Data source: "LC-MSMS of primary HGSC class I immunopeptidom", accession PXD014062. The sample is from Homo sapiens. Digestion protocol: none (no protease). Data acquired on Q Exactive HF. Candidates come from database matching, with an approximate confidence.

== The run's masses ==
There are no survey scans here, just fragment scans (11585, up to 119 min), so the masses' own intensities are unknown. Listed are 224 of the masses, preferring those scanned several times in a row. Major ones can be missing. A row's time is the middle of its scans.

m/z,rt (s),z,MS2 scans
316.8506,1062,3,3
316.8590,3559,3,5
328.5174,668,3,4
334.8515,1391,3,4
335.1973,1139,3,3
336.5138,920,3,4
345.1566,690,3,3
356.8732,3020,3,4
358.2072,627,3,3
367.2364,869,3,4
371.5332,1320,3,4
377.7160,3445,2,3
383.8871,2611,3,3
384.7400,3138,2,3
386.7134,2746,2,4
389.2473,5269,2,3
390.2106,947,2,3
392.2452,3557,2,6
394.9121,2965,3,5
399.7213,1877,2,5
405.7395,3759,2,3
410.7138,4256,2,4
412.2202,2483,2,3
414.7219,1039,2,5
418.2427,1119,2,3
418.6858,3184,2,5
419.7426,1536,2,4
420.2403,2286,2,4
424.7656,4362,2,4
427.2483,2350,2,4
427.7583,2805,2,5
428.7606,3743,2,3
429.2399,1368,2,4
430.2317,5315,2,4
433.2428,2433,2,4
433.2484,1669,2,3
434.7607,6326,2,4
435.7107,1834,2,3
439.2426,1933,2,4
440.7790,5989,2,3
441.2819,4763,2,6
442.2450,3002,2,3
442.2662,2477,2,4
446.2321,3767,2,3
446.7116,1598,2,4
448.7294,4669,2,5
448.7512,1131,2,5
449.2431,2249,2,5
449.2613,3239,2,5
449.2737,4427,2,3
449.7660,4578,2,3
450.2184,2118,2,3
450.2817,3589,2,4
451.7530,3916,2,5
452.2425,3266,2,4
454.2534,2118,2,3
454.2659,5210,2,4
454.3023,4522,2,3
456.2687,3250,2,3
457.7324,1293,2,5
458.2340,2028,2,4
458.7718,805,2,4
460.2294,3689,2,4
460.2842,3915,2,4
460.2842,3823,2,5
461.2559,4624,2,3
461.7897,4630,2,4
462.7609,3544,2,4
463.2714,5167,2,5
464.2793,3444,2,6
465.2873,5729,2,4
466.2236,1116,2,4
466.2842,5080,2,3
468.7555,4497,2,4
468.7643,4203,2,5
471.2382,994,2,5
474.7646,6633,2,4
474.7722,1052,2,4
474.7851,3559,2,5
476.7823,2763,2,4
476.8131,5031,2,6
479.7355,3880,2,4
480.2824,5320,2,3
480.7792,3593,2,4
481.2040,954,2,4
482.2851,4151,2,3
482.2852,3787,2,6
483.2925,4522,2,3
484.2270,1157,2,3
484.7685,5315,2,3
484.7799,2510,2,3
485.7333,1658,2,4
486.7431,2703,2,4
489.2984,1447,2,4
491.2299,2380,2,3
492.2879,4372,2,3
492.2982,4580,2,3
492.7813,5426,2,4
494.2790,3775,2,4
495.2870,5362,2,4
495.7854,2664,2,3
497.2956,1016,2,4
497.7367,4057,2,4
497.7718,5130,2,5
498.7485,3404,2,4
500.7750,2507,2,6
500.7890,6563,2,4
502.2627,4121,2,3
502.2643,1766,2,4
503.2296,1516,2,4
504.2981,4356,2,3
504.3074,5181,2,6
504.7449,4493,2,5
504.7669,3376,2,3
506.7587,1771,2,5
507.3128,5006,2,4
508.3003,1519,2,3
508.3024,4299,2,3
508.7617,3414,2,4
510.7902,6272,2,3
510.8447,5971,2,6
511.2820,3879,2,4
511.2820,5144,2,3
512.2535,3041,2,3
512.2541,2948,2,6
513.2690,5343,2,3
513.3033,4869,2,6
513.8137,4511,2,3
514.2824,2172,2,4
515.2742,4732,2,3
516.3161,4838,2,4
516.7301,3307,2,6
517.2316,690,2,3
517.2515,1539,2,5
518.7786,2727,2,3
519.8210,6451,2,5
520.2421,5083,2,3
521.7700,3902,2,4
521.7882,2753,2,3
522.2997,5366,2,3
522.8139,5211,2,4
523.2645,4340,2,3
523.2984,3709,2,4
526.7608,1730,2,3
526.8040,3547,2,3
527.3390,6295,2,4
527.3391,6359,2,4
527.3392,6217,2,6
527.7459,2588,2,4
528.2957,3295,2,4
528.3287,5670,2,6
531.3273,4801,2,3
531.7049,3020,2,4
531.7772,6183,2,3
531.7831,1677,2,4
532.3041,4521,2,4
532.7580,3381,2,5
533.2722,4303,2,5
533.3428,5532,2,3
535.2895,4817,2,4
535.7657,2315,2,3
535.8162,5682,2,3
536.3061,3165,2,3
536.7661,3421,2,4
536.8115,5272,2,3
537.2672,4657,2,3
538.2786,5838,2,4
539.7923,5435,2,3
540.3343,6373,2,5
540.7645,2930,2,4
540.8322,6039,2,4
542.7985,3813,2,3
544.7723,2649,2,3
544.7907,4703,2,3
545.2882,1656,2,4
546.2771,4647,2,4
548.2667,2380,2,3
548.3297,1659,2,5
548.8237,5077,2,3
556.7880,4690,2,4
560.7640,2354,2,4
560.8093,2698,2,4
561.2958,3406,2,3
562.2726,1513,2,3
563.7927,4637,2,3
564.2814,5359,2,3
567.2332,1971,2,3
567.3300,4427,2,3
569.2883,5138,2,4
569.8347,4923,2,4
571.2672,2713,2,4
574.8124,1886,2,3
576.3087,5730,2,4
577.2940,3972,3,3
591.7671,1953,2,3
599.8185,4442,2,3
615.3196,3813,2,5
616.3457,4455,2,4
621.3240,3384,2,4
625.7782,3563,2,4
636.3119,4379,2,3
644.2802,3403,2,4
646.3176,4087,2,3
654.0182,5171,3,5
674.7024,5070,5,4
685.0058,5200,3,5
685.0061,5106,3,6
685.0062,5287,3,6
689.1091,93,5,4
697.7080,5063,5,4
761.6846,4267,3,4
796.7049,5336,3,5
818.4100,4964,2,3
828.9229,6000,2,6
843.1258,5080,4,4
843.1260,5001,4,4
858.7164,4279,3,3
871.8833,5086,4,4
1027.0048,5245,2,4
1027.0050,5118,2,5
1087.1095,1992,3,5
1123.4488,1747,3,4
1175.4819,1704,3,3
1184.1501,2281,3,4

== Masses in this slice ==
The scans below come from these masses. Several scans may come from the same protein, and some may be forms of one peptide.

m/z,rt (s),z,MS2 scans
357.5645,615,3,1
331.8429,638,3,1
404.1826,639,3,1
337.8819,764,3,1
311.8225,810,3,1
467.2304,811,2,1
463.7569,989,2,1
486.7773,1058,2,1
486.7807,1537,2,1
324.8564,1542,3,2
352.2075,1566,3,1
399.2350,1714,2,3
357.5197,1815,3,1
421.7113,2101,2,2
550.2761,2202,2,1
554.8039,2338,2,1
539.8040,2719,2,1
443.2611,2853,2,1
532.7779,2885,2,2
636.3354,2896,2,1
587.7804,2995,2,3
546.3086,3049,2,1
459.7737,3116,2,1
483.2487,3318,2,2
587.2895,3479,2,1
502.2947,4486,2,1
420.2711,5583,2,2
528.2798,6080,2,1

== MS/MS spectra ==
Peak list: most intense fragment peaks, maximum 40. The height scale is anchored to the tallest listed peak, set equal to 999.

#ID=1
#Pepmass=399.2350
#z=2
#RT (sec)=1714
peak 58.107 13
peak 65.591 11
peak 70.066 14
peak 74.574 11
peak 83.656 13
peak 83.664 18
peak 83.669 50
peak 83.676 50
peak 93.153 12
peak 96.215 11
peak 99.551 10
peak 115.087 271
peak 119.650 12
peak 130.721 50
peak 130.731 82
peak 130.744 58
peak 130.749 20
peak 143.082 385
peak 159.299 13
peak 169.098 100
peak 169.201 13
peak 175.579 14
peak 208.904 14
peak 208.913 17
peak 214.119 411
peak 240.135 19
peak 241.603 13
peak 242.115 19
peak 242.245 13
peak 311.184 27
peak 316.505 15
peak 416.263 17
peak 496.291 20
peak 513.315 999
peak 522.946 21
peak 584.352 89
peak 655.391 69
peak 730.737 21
Peptide candidates:
  AAAAPRAVA (probable)
Peaks accounted for:
416.263 y4
513.315 y5
584.352 y6
655.391 y7
143.082 b2
214.119 b3
496.291 y5-NH3
115.087 a2
169.098 int. AP
240.135 int. AAP
70.066 Imm-P

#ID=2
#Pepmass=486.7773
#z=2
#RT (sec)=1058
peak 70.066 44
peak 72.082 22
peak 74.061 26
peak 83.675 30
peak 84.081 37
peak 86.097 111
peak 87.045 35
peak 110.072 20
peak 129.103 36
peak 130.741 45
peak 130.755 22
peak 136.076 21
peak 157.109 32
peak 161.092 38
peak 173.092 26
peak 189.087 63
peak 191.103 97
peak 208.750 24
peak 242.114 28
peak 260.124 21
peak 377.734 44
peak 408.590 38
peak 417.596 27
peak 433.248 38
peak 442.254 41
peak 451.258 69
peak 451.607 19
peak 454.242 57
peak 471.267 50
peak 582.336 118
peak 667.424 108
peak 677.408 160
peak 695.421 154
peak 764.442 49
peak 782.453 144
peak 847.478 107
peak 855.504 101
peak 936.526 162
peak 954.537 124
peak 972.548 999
Peptide candidates:
  RPAEKLSTA (secure)
Peaks accounted for:
191.103 y2
454.242 b4
582.336 b5
695.421 b6
782.453 b7
442.254 b8²⁺
173.092 y2-H2O
260.124 y3-H2O
677.408 b6-H2O
764.442 b7-H2O
433.248 b8-H2O²⁺
667.424 a6
972.548 prec
70.066 Imm-P
74.061 Imm-T
84.081 Imm-K-NH3
86.097 Imm-L/I

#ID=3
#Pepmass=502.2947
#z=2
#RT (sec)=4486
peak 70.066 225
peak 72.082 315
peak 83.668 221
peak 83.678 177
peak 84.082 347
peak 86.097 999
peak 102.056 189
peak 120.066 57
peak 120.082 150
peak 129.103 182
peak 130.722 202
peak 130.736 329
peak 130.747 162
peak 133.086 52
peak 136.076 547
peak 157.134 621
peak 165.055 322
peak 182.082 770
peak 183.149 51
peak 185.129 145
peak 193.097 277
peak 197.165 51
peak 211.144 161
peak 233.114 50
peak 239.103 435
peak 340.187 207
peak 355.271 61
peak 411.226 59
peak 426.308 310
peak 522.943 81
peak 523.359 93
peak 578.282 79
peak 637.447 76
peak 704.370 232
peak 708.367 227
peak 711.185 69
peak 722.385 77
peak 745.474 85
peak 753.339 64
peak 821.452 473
Peptide candidates:
  KLIAPLEGY (secure)
Peaks accounted for:
182.082 y1
239.103 y2
578.282 y5
355.271 b3
426.308 b4
523.359 b5
340.187 int. PLE
411.226 int. APLE
70.066 Imm-P
84.082 Imm-K-NH3
86.097 Imm-L/I
102.056 Imm-E
136.076 Imm-Y

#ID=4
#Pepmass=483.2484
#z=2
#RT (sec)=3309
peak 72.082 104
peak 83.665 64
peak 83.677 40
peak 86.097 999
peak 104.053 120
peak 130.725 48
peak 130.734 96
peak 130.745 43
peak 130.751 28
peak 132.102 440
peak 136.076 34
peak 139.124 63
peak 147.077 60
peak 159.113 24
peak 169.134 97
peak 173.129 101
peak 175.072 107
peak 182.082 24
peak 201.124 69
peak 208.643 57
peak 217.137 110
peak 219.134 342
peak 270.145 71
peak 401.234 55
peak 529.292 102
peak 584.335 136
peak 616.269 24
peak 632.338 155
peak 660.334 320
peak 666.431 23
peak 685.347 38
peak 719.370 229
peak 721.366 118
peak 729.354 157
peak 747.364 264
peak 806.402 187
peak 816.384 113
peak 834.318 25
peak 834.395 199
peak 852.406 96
Peptide candidates:
  IMRAGMSSL (secure)
Peaks accounted for:
132.102 y1
219.134 y2
721.366 y7
852.406 y8
401.234 b3
529.292 b5
660.334 b6
747.364 b7
834.395 b8
201.124 y2-H2O
729.354 b7-H2O
816.384 b8-H2O
217.137 a2
632.338 a6
719.370 a7
806.402 a8
147.077 int. SS-CO
175.072 int. SS
86.097 Imm-L/I
104.053 Imm-M

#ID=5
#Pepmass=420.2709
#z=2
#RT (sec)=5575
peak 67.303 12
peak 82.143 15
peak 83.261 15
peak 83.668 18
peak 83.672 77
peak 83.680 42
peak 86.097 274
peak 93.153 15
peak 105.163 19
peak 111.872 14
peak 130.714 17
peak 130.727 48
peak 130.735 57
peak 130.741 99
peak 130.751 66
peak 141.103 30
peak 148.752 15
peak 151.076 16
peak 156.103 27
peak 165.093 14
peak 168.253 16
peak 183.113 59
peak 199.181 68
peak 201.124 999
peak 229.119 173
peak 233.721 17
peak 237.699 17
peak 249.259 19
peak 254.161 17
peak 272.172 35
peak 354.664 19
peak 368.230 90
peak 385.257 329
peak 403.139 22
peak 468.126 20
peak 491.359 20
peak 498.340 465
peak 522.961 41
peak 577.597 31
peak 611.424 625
Peptide candidates:
  VELLIRP (favoured)
Peaks accounted for:
272.172 y2
385.257 y3
498.340 y4
611.424 y5
229.119 b2
254.161 y2-H2O
368.230 y3-NH3
201.124 a2
86.097 Imm-L/I

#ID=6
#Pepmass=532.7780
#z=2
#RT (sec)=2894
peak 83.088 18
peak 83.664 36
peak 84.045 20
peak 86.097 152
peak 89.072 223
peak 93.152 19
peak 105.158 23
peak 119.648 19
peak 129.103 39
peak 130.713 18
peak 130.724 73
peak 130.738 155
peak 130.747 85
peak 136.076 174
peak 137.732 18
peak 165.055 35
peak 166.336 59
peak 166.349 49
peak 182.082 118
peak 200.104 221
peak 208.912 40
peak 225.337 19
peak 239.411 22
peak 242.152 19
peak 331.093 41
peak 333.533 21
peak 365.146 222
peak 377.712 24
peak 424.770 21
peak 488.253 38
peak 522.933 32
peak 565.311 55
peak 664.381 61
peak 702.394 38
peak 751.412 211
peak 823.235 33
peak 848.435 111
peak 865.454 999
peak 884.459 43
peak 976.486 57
Peptide candidates:
  AQNSVRLNY (secure)
Peaks accounted for:
182.082 y1
565.311 y4
664.381 y5
751.412 y6
865.454 y7
200.104 b2
848.435 y7-NH3
976.486 y8-NH3
488.253 y8-H2O²⁺
84.045 Imm-Q-NH3
86.097 Imm-L/I
136.076 Imm-Y

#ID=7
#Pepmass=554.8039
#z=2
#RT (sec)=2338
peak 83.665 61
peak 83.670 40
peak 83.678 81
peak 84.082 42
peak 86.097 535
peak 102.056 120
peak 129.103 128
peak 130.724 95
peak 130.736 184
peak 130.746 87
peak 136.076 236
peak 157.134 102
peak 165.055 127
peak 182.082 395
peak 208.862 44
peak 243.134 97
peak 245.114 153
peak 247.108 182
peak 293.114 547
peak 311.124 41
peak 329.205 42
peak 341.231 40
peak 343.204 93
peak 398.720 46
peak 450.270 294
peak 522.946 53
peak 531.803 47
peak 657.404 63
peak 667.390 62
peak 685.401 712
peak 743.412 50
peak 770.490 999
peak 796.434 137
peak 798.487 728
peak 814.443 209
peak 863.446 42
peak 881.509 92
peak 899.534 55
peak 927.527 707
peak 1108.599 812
Peptide candidates:
  ALRKSEIEY (probable)
Peaks accounted for:
182.082 y1
311.124 y2
341.231 b3
685.401 b6
343.204 b6²⁺
798.487 b7
927.527 b8
293.114 y2-H2O
667.390 b6-H2O
157.134 a2
657.404 a6
770.490 a7
899.534 a8
1108.599 prec
243.134 int. EI
84.082 Imm-K-NH3
86.097 Imm-L/I
102.056 Imm-E
136.076 Imm-Y

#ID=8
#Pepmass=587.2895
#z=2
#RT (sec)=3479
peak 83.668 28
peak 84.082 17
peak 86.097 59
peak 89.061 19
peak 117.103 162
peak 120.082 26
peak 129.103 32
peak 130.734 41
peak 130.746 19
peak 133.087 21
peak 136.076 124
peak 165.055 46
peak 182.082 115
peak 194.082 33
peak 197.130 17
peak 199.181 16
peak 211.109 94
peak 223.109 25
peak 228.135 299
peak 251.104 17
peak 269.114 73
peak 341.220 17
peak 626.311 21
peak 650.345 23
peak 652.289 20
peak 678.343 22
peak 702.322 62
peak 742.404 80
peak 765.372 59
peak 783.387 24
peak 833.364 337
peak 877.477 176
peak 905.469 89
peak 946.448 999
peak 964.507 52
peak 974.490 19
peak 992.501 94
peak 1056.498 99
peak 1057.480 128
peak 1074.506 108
Peptide candidates:
  VQIMRNYSY (secure)
Peaks accounted for:
182.082 y1
269.114 y2
702.322 y5
833.364 y6
946.448 y7
1074.506 y8
228.135 b2
341.220 b3
742.404 b6
905.469 b7
992.501 b8
251.104 y2-H2O
1056.498 y8-H2O
1057.480 y8-NH3
211.109 b2-NH3
974.490 b8-H2O
877.477 a7
964.507 a8
86.097 Imm-L/I
136.076 Imm-Y

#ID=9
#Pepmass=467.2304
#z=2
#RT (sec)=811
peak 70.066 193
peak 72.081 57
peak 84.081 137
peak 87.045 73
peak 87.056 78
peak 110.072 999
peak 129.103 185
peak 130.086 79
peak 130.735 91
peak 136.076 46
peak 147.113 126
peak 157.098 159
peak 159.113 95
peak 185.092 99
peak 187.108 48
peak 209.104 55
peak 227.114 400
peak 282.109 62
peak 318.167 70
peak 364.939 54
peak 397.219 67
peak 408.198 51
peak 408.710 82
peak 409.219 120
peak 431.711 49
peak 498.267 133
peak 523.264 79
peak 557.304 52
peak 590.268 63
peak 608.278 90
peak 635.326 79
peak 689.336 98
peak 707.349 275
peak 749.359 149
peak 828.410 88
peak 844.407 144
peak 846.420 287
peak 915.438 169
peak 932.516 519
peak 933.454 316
Peptide candidates:
  SPNHTAVHA (secure)
Peaks accounted for:
227.114 y2
397.219 y4
498.267 y5
635.326 y6
318.167 y6²⁺
846.420 y8
185.092 b2
608.278 b6
707.349 b7
844.407 b8
209.104 y2-H2O
828.410 y8-H2O
282.109 b3-NH3
590.268 b6-H2O
689.336 b7-H2O
157.098 a2
933.454 prec
409.219 int. HTAV
70.066 Imm-P
72.081 Imm-V
87.056 Imm-N
110.072 Imm-H

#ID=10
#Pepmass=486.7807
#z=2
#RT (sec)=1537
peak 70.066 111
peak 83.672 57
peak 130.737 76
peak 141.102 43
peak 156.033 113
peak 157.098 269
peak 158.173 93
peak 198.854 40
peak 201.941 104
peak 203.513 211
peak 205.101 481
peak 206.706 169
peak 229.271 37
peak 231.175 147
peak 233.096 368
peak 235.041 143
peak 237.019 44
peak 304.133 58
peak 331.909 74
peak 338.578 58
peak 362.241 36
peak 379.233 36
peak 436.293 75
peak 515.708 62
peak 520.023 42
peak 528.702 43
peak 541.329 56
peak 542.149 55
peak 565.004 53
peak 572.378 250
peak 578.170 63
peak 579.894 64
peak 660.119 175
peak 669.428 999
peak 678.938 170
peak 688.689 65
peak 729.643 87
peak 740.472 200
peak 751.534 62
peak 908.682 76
Peptide candidates:
  TMAPPIKSK (secure)
Peaks accounted for:
362.241 y3
572.378 y5
669.428 y6
740.472 y7
233.096 b2
304.133 b3
205.101 a2
379.233 int. APPI
436.293 int. PPIK
70.066 Imm-P

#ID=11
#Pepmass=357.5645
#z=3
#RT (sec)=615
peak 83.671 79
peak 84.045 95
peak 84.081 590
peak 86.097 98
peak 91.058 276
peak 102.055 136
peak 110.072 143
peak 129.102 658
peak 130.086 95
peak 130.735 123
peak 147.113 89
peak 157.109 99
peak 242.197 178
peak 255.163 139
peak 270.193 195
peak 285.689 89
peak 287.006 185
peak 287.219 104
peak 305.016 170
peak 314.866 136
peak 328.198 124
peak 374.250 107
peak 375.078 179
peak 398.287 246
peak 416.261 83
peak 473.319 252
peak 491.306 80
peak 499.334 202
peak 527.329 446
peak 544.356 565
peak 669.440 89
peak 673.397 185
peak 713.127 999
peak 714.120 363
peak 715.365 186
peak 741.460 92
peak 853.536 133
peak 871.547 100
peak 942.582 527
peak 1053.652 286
Peptide candidates:
  RIKEAVRAK (secure)
Peaks accounted for:
147.113 y1
374.250 y3
473.319 y4
544.356 y5
673.397 y6
270.193 b2
398.287 b3
527.329 b4
853.536 b7
129.102 y1-H2O
130.086 y1-NH3
328.198 y6-H2O²⁺
255.163 b4-H2O²⁺
242.197 a2
499.334 a4
84.045 Imm-E-H2O
84.081 Imm-K-NH3
86.097 Imm-L/I
102.055 Imm-E

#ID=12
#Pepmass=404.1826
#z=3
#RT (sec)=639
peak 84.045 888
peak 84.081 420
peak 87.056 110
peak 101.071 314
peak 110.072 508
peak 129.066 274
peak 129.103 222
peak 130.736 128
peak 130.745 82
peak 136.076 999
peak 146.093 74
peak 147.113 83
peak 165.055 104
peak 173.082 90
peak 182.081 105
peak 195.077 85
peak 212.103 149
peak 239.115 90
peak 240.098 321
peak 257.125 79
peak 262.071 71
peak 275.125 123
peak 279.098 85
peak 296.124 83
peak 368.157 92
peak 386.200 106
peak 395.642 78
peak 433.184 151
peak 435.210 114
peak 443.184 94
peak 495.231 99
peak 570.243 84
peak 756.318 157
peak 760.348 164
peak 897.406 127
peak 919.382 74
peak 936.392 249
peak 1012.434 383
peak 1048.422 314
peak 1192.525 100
Peptide candidates:
  QQQQQHHNY (secure)
Peaks accounted for:
182.081 y1
296.124 y2
433.184 y3
570.243 y4
257.125 b2
279.098 y2-NH3
239.115 b2-H2O
240.098 b2-NH3
368.157 b3-NH3
495.231 b4-H2O
760.348 b6-H2O
897.406 b7-H2O
1012.434 b8-NH3
101.071 a1
275.125 int. HH
84.045 Imm-Q-NH3
87.056 Imm-N
110.072 Imm-H
136.076 Imm-Y

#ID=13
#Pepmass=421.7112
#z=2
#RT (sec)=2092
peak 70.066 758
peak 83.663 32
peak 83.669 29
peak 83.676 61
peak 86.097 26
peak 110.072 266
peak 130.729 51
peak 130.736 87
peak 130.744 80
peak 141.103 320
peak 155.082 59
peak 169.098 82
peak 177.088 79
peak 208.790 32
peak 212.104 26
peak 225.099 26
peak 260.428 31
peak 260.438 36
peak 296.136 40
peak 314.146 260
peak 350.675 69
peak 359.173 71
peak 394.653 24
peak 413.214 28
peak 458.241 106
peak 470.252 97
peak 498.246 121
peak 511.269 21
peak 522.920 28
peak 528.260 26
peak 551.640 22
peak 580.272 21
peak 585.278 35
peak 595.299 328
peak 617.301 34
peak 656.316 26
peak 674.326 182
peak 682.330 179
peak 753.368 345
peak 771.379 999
Peptide candidates:
  APGGFVHSA (secure)
Peaks accounted for:
177.088 y2
314.146 y3
413.214 y4
617.301 y6
674.326 y7
771.379 y8
169.098 b2
753.368 b8
296.136 y3-H2O
656.316 y7-H2O
511.269 b6-H2O
141.103 a2
155.082 int. PG
212.104 int. PGG
225.099 int. HS
359.173 int. PGGF
458.241 int. PGGFV
595.299 int. PGGFVH
70.066 Imm-P
110.072 Imm-H

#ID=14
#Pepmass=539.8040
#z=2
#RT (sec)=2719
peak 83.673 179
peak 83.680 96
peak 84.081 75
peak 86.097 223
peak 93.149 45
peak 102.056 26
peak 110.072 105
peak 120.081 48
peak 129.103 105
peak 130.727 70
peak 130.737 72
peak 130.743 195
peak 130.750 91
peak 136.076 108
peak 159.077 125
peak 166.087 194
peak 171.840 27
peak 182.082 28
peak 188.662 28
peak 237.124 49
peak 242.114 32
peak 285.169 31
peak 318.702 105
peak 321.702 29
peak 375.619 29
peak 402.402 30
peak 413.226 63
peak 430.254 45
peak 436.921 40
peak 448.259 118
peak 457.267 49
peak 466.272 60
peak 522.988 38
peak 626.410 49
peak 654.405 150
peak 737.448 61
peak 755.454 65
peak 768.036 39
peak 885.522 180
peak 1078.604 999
Peptide candidates:
  RQQKLTSAF (secure)
Peaks accounted for:
166.087 y1
237.124 y2
285.169 b2
413.226 b3
654.405 b5
755.454 b6
457.267 b8²⁺
318.702 b5-H2O²⁺
737.448 b6-H2O
448.259 b8-H2O²⁺
626.410 a5
1078.604 prec
84.081 Imm-K-NH3
86.097 Imm-L/I
120.081 Imm-F

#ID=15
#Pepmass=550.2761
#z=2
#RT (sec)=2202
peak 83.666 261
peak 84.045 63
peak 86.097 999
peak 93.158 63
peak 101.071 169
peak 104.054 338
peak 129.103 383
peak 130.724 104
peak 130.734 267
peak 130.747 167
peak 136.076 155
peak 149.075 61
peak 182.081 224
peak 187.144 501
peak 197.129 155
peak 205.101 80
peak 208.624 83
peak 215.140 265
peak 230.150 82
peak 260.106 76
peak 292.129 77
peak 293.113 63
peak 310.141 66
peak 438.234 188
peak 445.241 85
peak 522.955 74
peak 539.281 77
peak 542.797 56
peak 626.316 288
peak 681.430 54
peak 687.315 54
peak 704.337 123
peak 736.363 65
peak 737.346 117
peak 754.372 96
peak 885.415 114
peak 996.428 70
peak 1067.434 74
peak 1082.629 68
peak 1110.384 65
Peptide candidates:
  ITMQSTKQY (secure)
Peaks accounted for:
182.081 y1
310.141 y2
438.234 y3
539.281 y4
626.316 y5
754.372 y6
885.415 y7
215.140 b2
292.129 y2-H2O
293.113 y2-NH3
736.363 y6-H2O
737.346 y6-NH3
197.129 b2-H2O
187.144 a2
230.150 int. TK
260.106 int. MQ
445.241 int. QSTK
84.045 Imm-Q-NH3
86.097 Imm-L/I
101.071 Imm-Q
104.054 Imm-M
136.076 Imm-Y

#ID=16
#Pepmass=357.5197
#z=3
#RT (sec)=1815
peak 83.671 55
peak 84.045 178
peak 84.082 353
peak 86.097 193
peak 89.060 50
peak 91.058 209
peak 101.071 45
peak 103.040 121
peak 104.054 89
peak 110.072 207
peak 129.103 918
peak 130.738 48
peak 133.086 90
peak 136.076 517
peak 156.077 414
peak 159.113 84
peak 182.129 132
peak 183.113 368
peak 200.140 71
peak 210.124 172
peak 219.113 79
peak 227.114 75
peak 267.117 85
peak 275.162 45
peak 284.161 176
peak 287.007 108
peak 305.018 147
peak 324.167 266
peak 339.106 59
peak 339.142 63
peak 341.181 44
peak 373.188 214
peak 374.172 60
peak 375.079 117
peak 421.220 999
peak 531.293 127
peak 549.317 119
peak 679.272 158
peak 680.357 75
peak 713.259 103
Peptide candidates:
  QVYMKPPAH (secure)
Peaks accounted for:
156.077 y1
227.114 y2
324.167 y3
421.220 y4
549.317 y5
275.162 y5²⁺
680.357 y6
210.124 b2-H2O
373.188 b3-H2O
374.172 b3-NH3
101.071 a1
200.140 a2
84.045 Imm-Q-NH3
84.082 Imm-K-NH3
104.054 Imm-M
110.072 Imm-H
136.076 Imm-Y

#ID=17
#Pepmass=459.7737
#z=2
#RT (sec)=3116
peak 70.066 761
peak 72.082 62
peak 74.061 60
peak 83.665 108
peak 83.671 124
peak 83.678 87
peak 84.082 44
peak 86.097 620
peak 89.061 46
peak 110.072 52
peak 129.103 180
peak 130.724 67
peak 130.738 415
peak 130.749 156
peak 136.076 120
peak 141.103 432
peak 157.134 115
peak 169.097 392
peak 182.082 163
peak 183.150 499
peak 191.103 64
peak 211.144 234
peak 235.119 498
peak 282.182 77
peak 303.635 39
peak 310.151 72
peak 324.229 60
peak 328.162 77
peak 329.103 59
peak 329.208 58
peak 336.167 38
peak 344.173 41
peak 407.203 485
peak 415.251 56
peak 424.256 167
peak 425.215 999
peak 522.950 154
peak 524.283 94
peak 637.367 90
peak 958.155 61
Peptide candidates:
  APILVPHTA (secure)
Peaks accounted for:
191.103 y2
328.162 y3
425.215 y4
524.283 y5
637.367 y6
424.256 y8²⁺
169.097 b2
282.182 b3
415.251 b8²⁺
310.151 y3-H2O
407.203 y4-H2O
141.103 a2
183.150 int. PI-CO
211.144 int. PI
235.119 int. PH
324.229 int. PIL
336.167 int. PHT
70.066 Imm-P
72.082 Imm-V
74.061 Imm-T
86.097 Imm-L/I
110.072 Imm-H

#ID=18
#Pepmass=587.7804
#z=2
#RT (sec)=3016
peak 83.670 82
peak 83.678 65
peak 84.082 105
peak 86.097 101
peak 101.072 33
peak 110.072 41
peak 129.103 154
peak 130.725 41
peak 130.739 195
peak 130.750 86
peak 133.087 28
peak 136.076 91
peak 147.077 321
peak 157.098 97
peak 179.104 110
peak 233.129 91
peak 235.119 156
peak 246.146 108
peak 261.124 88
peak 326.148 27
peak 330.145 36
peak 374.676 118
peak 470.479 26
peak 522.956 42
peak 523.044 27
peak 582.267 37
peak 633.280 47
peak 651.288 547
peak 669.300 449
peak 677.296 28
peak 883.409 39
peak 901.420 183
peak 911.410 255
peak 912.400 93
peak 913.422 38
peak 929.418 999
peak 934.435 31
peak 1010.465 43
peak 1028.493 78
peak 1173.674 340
Peptide candidates:
  HPSPYSPYVGA (secure)
Peaks accounted for:
147.077 y2
246.146 y3
235.119 b2
582.267 b5
669.300 b6
929.418 b8
1028.493 b9
651.288 b6-H2O
326.148 b6-H2O²⁺
374.676 b7-H2O²⁺
911.410 b8-H2O
901.420 a8
129.103 int. VG-CO
157.098 int. VG
233.129 int. PY-CO
261.124 int. PY
110.072 Imm-H
136.076 Imm-Y

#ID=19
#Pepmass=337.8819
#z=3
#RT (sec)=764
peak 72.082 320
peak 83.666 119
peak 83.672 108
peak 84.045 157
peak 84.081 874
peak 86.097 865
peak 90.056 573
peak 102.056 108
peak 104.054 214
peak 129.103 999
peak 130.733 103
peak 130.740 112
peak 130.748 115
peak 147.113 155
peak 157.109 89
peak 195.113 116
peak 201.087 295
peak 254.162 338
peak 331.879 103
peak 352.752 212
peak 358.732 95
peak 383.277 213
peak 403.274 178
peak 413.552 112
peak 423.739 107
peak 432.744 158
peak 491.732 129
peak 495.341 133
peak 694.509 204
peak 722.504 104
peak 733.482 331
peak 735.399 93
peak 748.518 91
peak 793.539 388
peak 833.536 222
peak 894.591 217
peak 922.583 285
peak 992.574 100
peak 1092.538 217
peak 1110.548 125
Peptide candidates:
  RPIKKVAEA (secure)
Peaks accounted for:
90.056 y1
254.162 b2
495.341 b4
722.504 b6
793.539 b7
922.583 b8
201.087 y2-H2O
352.752 b6-H2O²⁺
694.509 a6
894.591 a8
331.879 prec-H2O³⁺
72.082 Imm-V
84.045 Imm-E-H2O
84.081 Imm-K-NH3
86.097 Imm-L/I
102.056 Imm-E

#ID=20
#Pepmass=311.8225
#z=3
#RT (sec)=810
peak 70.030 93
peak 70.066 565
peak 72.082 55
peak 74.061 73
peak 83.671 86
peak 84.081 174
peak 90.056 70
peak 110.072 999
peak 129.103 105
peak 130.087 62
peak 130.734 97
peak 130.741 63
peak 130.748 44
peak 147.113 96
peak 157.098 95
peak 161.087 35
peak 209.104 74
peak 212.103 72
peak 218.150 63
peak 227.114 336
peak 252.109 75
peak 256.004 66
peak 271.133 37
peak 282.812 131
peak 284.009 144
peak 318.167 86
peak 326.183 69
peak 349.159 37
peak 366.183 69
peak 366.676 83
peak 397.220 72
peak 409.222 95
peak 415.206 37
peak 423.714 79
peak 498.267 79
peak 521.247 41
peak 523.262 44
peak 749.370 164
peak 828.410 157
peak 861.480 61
The same neutral mass as scan 9, in a different charge state and at about the same time. Shared peaks include scan 9's y2, y4, y5 and y6²⁺.
Peptide candidates:
  SPNHTAVHA (secure)
Peaks accounted for:
90.056 y1
227.114 y2
326.183 y3
397.220 y4
498.267 y5
318.167 y6²⁺
749.370 y7
423.714 y8²⁺
282.812 y8³⁺
209.104 y2-H2O
366.183 y7-H2O²⁺
366.676 y7-NH3²⁺
828.410 y8-H2O
415.206 y8-NH3²⁺
157.098 a2
212.103 int. PN
252.109 int. NH
409.222 int. HTAV
521.247 int. PNHTA
70.066 Imm-P
72.082 Imm-V
74.061 Imm-T
110.072 Imm-H

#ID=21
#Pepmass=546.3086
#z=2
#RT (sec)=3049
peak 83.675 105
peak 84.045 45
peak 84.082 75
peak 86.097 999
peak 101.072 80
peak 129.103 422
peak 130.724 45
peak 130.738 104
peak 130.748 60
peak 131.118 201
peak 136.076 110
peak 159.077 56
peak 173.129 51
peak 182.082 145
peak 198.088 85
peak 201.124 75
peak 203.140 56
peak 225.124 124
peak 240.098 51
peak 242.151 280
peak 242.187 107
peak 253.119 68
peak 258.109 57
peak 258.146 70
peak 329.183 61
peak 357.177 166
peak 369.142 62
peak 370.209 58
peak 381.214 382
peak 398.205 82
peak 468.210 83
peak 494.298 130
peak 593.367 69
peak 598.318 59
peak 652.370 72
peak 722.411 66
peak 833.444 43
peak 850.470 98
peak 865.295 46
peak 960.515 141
Peptide candidates:
  IQQEVIKAY (secure)
Peaks accounted for:
182.082 y1
253.119 y2
381.214 y3
494.298 y4
593.367 y5
722.411 y6
850.470 y7
242.151 b2
370.209 b3
598.318 b5
833.444 y7-NH3
960.515 y8-H2O
225.124 b2-NH3
240.098 int. QE-H2O
242.187 int. IK
258.109 int. QE
357.177 int. QEV
84.045 Imm-E-H2O
84.082 Imm-K-NH3
86.097 Imm-L/I
101.072 Imm-Q
136.076 Imm-Y

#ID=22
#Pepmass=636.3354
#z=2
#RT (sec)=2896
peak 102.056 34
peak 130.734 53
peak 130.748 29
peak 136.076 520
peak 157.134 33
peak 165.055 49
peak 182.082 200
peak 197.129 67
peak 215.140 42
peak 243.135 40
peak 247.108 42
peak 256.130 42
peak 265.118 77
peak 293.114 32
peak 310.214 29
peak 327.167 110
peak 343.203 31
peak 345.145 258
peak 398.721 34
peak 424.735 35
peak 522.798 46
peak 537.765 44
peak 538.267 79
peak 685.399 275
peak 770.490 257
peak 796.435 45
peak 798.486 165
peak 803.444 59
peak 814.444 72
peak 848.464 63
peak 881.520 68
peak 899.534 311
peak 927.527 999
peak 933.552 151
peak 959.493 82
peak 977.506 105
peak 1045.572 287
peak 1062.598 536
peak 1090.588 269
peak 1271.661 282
Relative to scan 7, the neutral mass is about 163.06 Da heavier. The peaks in common include scan 7's b6, b6²⁺, b7, b8 and y1.
Peptide candidates:
  ALRKSEIEYY (probable)
Peaks accounted for:
182.082 y1
345.145 y2
685.399 b6
343.203 b6²⁺
798.486 b7
927.527 b8
1090.588 b9
157.134 a2
770.490 a7
899.534 a8
1062.598 a9
1271.661 prec
215.140 int. EI-CO
243.135 int. EI
265.118 int. EY-CO
293.114 int. EY
102.056 Imm-E
136.076 Imm-Y

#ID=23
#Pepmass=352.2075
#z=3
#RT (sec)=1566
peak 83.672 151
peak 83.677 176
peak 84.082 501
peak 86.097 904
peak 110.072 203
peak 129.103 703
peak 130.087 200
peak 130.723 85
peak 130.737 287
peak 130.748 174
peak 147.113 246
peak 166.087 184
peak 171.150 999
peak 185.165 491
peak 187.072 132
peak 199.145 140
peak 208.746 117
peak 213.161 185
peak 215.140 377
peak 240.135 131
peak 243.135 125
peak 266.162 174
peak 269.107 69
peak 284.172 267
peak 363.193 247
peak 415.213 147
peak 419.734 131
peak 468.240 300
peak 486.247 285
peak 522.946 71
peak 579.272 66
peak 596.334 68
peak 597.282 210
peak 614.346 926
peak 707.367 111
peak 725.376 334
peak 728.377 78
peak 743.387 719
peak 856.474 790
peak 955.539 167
Peptide candidates:
  VVLEKAMHK (secure)
Peaks accounted for:
147.113 y1
284.172 y2
415.213 y3
486.247 y4
614.346 y5
743.387 y6
856.474 y7
955.539 y8
199.145 b2
129.103 y1-H2O
130.087 y1-NH3
266.162 y2-H2O
468.240 y4-H2O
725.376 y6-H2O
363.193 y6-H2O²⁺
419.734 y7-H2O²⁺
171.150 a2
185.165 int. VL-CO
213.161 int. VL
215.140 int. LE-CO
243.135 int. LE
269.107 int. MH
84.082 Imm-K-NH3
86.097 Imm-L/I
110.072 Imm-H

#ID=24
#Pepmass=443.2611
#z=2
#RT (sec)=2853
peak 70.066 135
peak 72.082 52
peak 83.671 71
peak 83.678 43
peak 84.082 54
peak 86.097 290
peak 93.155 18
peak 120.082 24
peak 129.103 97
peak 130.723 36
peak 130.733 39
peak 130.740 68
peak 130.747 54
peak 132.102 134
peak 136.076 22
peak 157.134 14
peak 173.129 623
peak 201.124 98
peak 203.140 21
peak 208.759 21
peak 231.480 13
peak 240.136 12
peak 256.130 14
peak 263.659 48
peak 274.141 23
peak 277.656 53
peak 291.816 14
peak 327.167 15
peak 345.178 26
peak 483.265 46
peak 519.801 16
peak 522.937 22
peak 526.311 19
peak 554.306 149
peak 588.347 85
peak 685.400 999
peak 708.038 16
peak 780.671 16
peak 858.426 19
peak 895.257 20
Peptide candidates: no peptide assigned

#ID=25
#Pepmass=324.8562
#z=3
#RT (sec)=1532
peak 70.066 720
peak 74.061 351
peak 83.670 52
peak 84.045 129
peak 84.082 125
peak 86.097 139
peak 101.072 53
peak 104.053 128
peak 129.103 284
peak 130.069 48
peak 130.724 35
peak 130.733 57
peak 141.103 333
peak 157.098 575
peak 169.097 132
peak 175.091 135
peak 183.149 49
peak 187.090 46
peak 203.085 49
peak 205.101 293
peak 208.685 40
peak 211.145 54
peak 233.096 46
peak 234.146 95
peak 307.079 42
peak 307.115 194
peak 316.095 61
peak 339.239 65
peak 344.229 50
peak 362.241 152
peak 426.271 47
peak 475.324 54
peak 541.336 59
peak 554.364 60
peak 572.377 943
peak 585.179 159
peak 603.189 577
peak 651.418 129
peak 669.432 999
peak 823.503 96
Same neutral mass as scan 10, at another charge and at about the same time. Recurring here: that scan's b2, y3, y5 and y6.
Peptide candidates:
  TMAPPIKSK (secure)
Peaks accounted for:
74.061 y1²⁺
234.146 y2
362.241 y3
475.324 y4
572.377 y5
669.432 y6
233.096 b2
129.103 y1-H2O
344.229 y3-H2O
554.364 y5-H2O
651.418 y6-H2O
205.101 a2
141.103 int. AP-CO
169.097 int. AP
175.091 int. MA-CO
183.149 int. PI-CO
203.085 int. MA
211.145 int. PI
339.239 int. PIK
426.271 int. PIKS
70.066 Imm-P
84.082 Imm-K-NH3
86.097 Imm-L/I
104.053 Imm-M

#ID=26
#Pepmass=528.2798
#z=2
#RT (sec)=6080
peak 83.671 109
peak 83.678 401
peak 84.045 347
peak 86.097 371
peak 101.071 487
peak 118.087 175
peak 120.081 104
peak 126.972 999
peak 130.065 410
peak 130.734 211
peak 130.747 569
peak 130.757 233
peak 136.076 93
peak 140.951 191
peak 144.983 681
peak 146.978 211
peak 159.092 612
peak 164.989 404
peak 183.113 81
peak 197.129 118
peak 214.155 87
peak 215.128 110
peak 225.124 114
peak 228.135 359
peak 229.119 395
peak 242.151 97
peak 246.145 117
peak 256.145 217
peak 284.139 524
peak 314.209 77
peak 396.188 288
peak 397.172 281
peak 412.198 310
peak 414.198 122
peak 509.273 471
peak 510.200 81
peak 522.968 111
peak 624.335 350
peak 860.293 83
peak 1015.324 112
Peptide candidates:
  QLGDLPWQV (secure)
Peaks accounted for:
118.087 y1
246.145 y2
242.151 b2
414.198 b4
624.335 b6
228.135 y2-H2O
229.119 y2-NH3
225.124 b2-NH3
396.188 b4-H2O
397.172 b4-NH3
509.273 b5-H2O
101.071 a1
214.155 a2
412.198 int. PWQ
84.045 Imm-Q-NH3
86.097 Imm-L/I
159.092 Imm-W

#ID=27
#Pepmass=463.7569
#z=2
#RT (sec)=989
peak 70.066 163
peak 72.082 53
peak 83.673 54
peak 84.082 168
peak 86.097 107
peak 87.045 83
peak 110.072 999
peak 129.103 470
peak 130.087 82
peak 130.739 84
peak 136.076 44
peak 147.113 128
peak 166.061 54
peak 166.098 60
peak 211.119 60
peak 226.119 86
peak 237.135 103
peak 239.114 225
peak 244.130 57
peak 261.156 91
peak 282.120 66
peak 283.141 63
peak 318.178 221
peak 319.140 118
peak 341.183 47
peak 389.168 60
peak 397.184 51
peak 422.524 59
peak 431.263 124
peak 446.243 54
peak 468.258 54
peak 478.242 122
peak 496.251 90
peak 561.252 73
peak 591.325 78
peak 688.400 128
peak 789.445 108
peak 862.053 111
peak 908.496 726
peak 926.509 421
Peptide candidates:
  HTASVIGNK (secure)
Peaks accounted for:
147.113 y1
261.156 y2
318.178 y3
431.263 y4
688.400 y7
789.445 y8
239.114 b2
397.184 b4
496.251 b5
129.103 y1-H2O
130.087 y1-NH3
244.130 y2-NH3
478.242 b5-H2O
591.325 b6-H2O
211.119 a2
468.258 a5
926.509 prec
72.082 Imm-V
84.082 Imm-K-NH3
86.097 Imm-L/I
110.072 Imm-H

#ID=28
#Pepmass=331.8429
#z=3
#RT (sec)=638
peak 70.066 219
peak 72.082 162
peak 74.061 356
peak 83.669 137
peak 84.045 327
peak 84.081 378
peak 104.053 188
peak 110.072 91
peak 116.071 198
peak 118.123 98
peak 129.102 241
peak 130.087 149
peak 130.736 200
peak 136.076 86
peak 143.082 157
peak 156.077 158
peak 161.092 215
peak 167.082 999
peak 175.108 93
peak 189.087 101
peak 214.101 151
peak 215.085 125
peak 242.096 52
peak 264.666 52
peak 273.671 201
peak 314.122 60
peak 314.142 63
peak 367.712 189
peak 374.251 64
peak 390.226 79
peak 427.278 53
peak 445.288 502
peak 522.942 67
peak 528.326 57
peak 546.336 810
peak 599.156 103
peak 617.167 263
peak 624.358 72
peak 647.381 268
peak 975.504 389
Peptide candidates:
  QMSTTARAK (secure)
Peaks accounted for:
74.061 y1²⁺
374.251 y3
445.288 y4
546.336 y5
273.671 y5²⁺
647.381 y6
367.712 y7²⁺
129.102 y1-H2O
130.087 y1-NH3
427.278 y4-H2O
528.326 y5-H2O
264.666 y5-H2O²⁺
242.096 b2-H2O
84.045 Imm-Q-NH3
84.081 Imm-K-NH3
104.053 Imm-M

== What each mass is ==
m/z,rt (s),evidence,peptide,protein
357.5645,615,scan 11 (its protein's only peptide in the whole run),RIKEAVRAK,KIF5C (rests on one peptide)
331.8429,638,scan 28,QMSTTARAK,JUP
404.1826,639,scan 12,QQQQQHHNY,MRTFA
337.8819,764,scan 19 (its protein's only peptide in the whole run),RPIKKVAEA,FTSJ3 (rests on one peptide)
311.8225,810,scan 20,SPNHTAVHA,HIPK3
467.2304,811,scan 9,SPNHTAVHA,HIPK3
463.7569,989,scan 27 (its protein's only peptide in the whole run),HTASVIGNK,HCFC2 (rests on one peptide)
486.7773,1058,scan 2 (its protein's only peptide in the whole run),RPAEKLSTA,MPC2 (rests on one peptide)
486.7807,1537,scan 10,TMAPPIKSK,RIN2
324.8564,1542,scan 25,TMAPPIKSK,RIN2
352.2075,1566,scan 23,VVLEKAMHK,RIN2
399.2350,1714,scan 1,AAAAPRAVA,PABPC4
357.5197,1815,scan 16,QVYMKPPAH,HDLBP
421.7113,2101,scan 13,APGGFVHSA,GATA6
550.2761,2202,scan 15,ITMQSTKQY,FBXL5
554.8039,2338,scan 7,ALRKSEIEY,RPL30
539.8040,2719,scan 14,RQQKLTSAF,HIPK3
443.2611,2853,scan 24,unlabelled,-
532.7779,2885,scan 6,AQNSVRLNY,JUP
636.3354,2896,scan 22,ALRKSEIEYY,RPL30
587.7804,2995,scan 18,HPSPYSPYVGA,GATA6
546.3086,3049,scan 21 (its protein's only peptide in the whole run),IQQEVIKAY,C12orf57 (rests on one peptide)
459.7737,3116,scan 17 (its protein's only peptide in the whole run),APILVPHTA,VPS52 (rests on one peptide)
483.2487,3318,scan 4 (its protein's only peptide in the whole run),IMRAGMSSL,CCT6A (or a close relative) (rests on one peptide)
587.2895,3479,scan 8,VQIMRNYSY,JUP
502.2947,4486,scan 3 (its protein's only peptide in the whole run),KLIAPLEGY,TMC4 (rests on one peptide)
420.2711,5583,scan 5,VELLIRP (uncertain),-
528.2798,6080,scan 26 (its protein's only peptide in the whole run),QLGDLPWQV,CFI (rests on one peptide)

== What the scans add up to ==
- Scans 6, 8 and 28: 3 peptides of Junction plakoglobin (JUP, P14923). These scans cover residues 75-83, 316-324 and 472-480 of its 745 residues.
- Scans 7 and 22: 2 peptides of Large ribosomal subunit protein eL30 (RPL30, P62888). These scans cover residues 54-63 of its 115 residues.
- Scans 9, 14 and 20: 2 peptides of Homeodomain-interacting protein kinase 3 (HIPK3, Q9H422). These scans cover residues 1040-1048 and 1096-1104 of its 1215 residues.
- Scans 10, 23 and 25: 2 peptides of Ras and Rab interactor 2 (RIN2, Q8WYP3). These scans cover residues 472-480 and 589-597 of its 895 residues.
- Scans 13 and 18: 2 peptides of Transcription factor GATA-6 (GATA6, Q92908). These scans cover residues 165-173 and 333-343 of its 595 residues.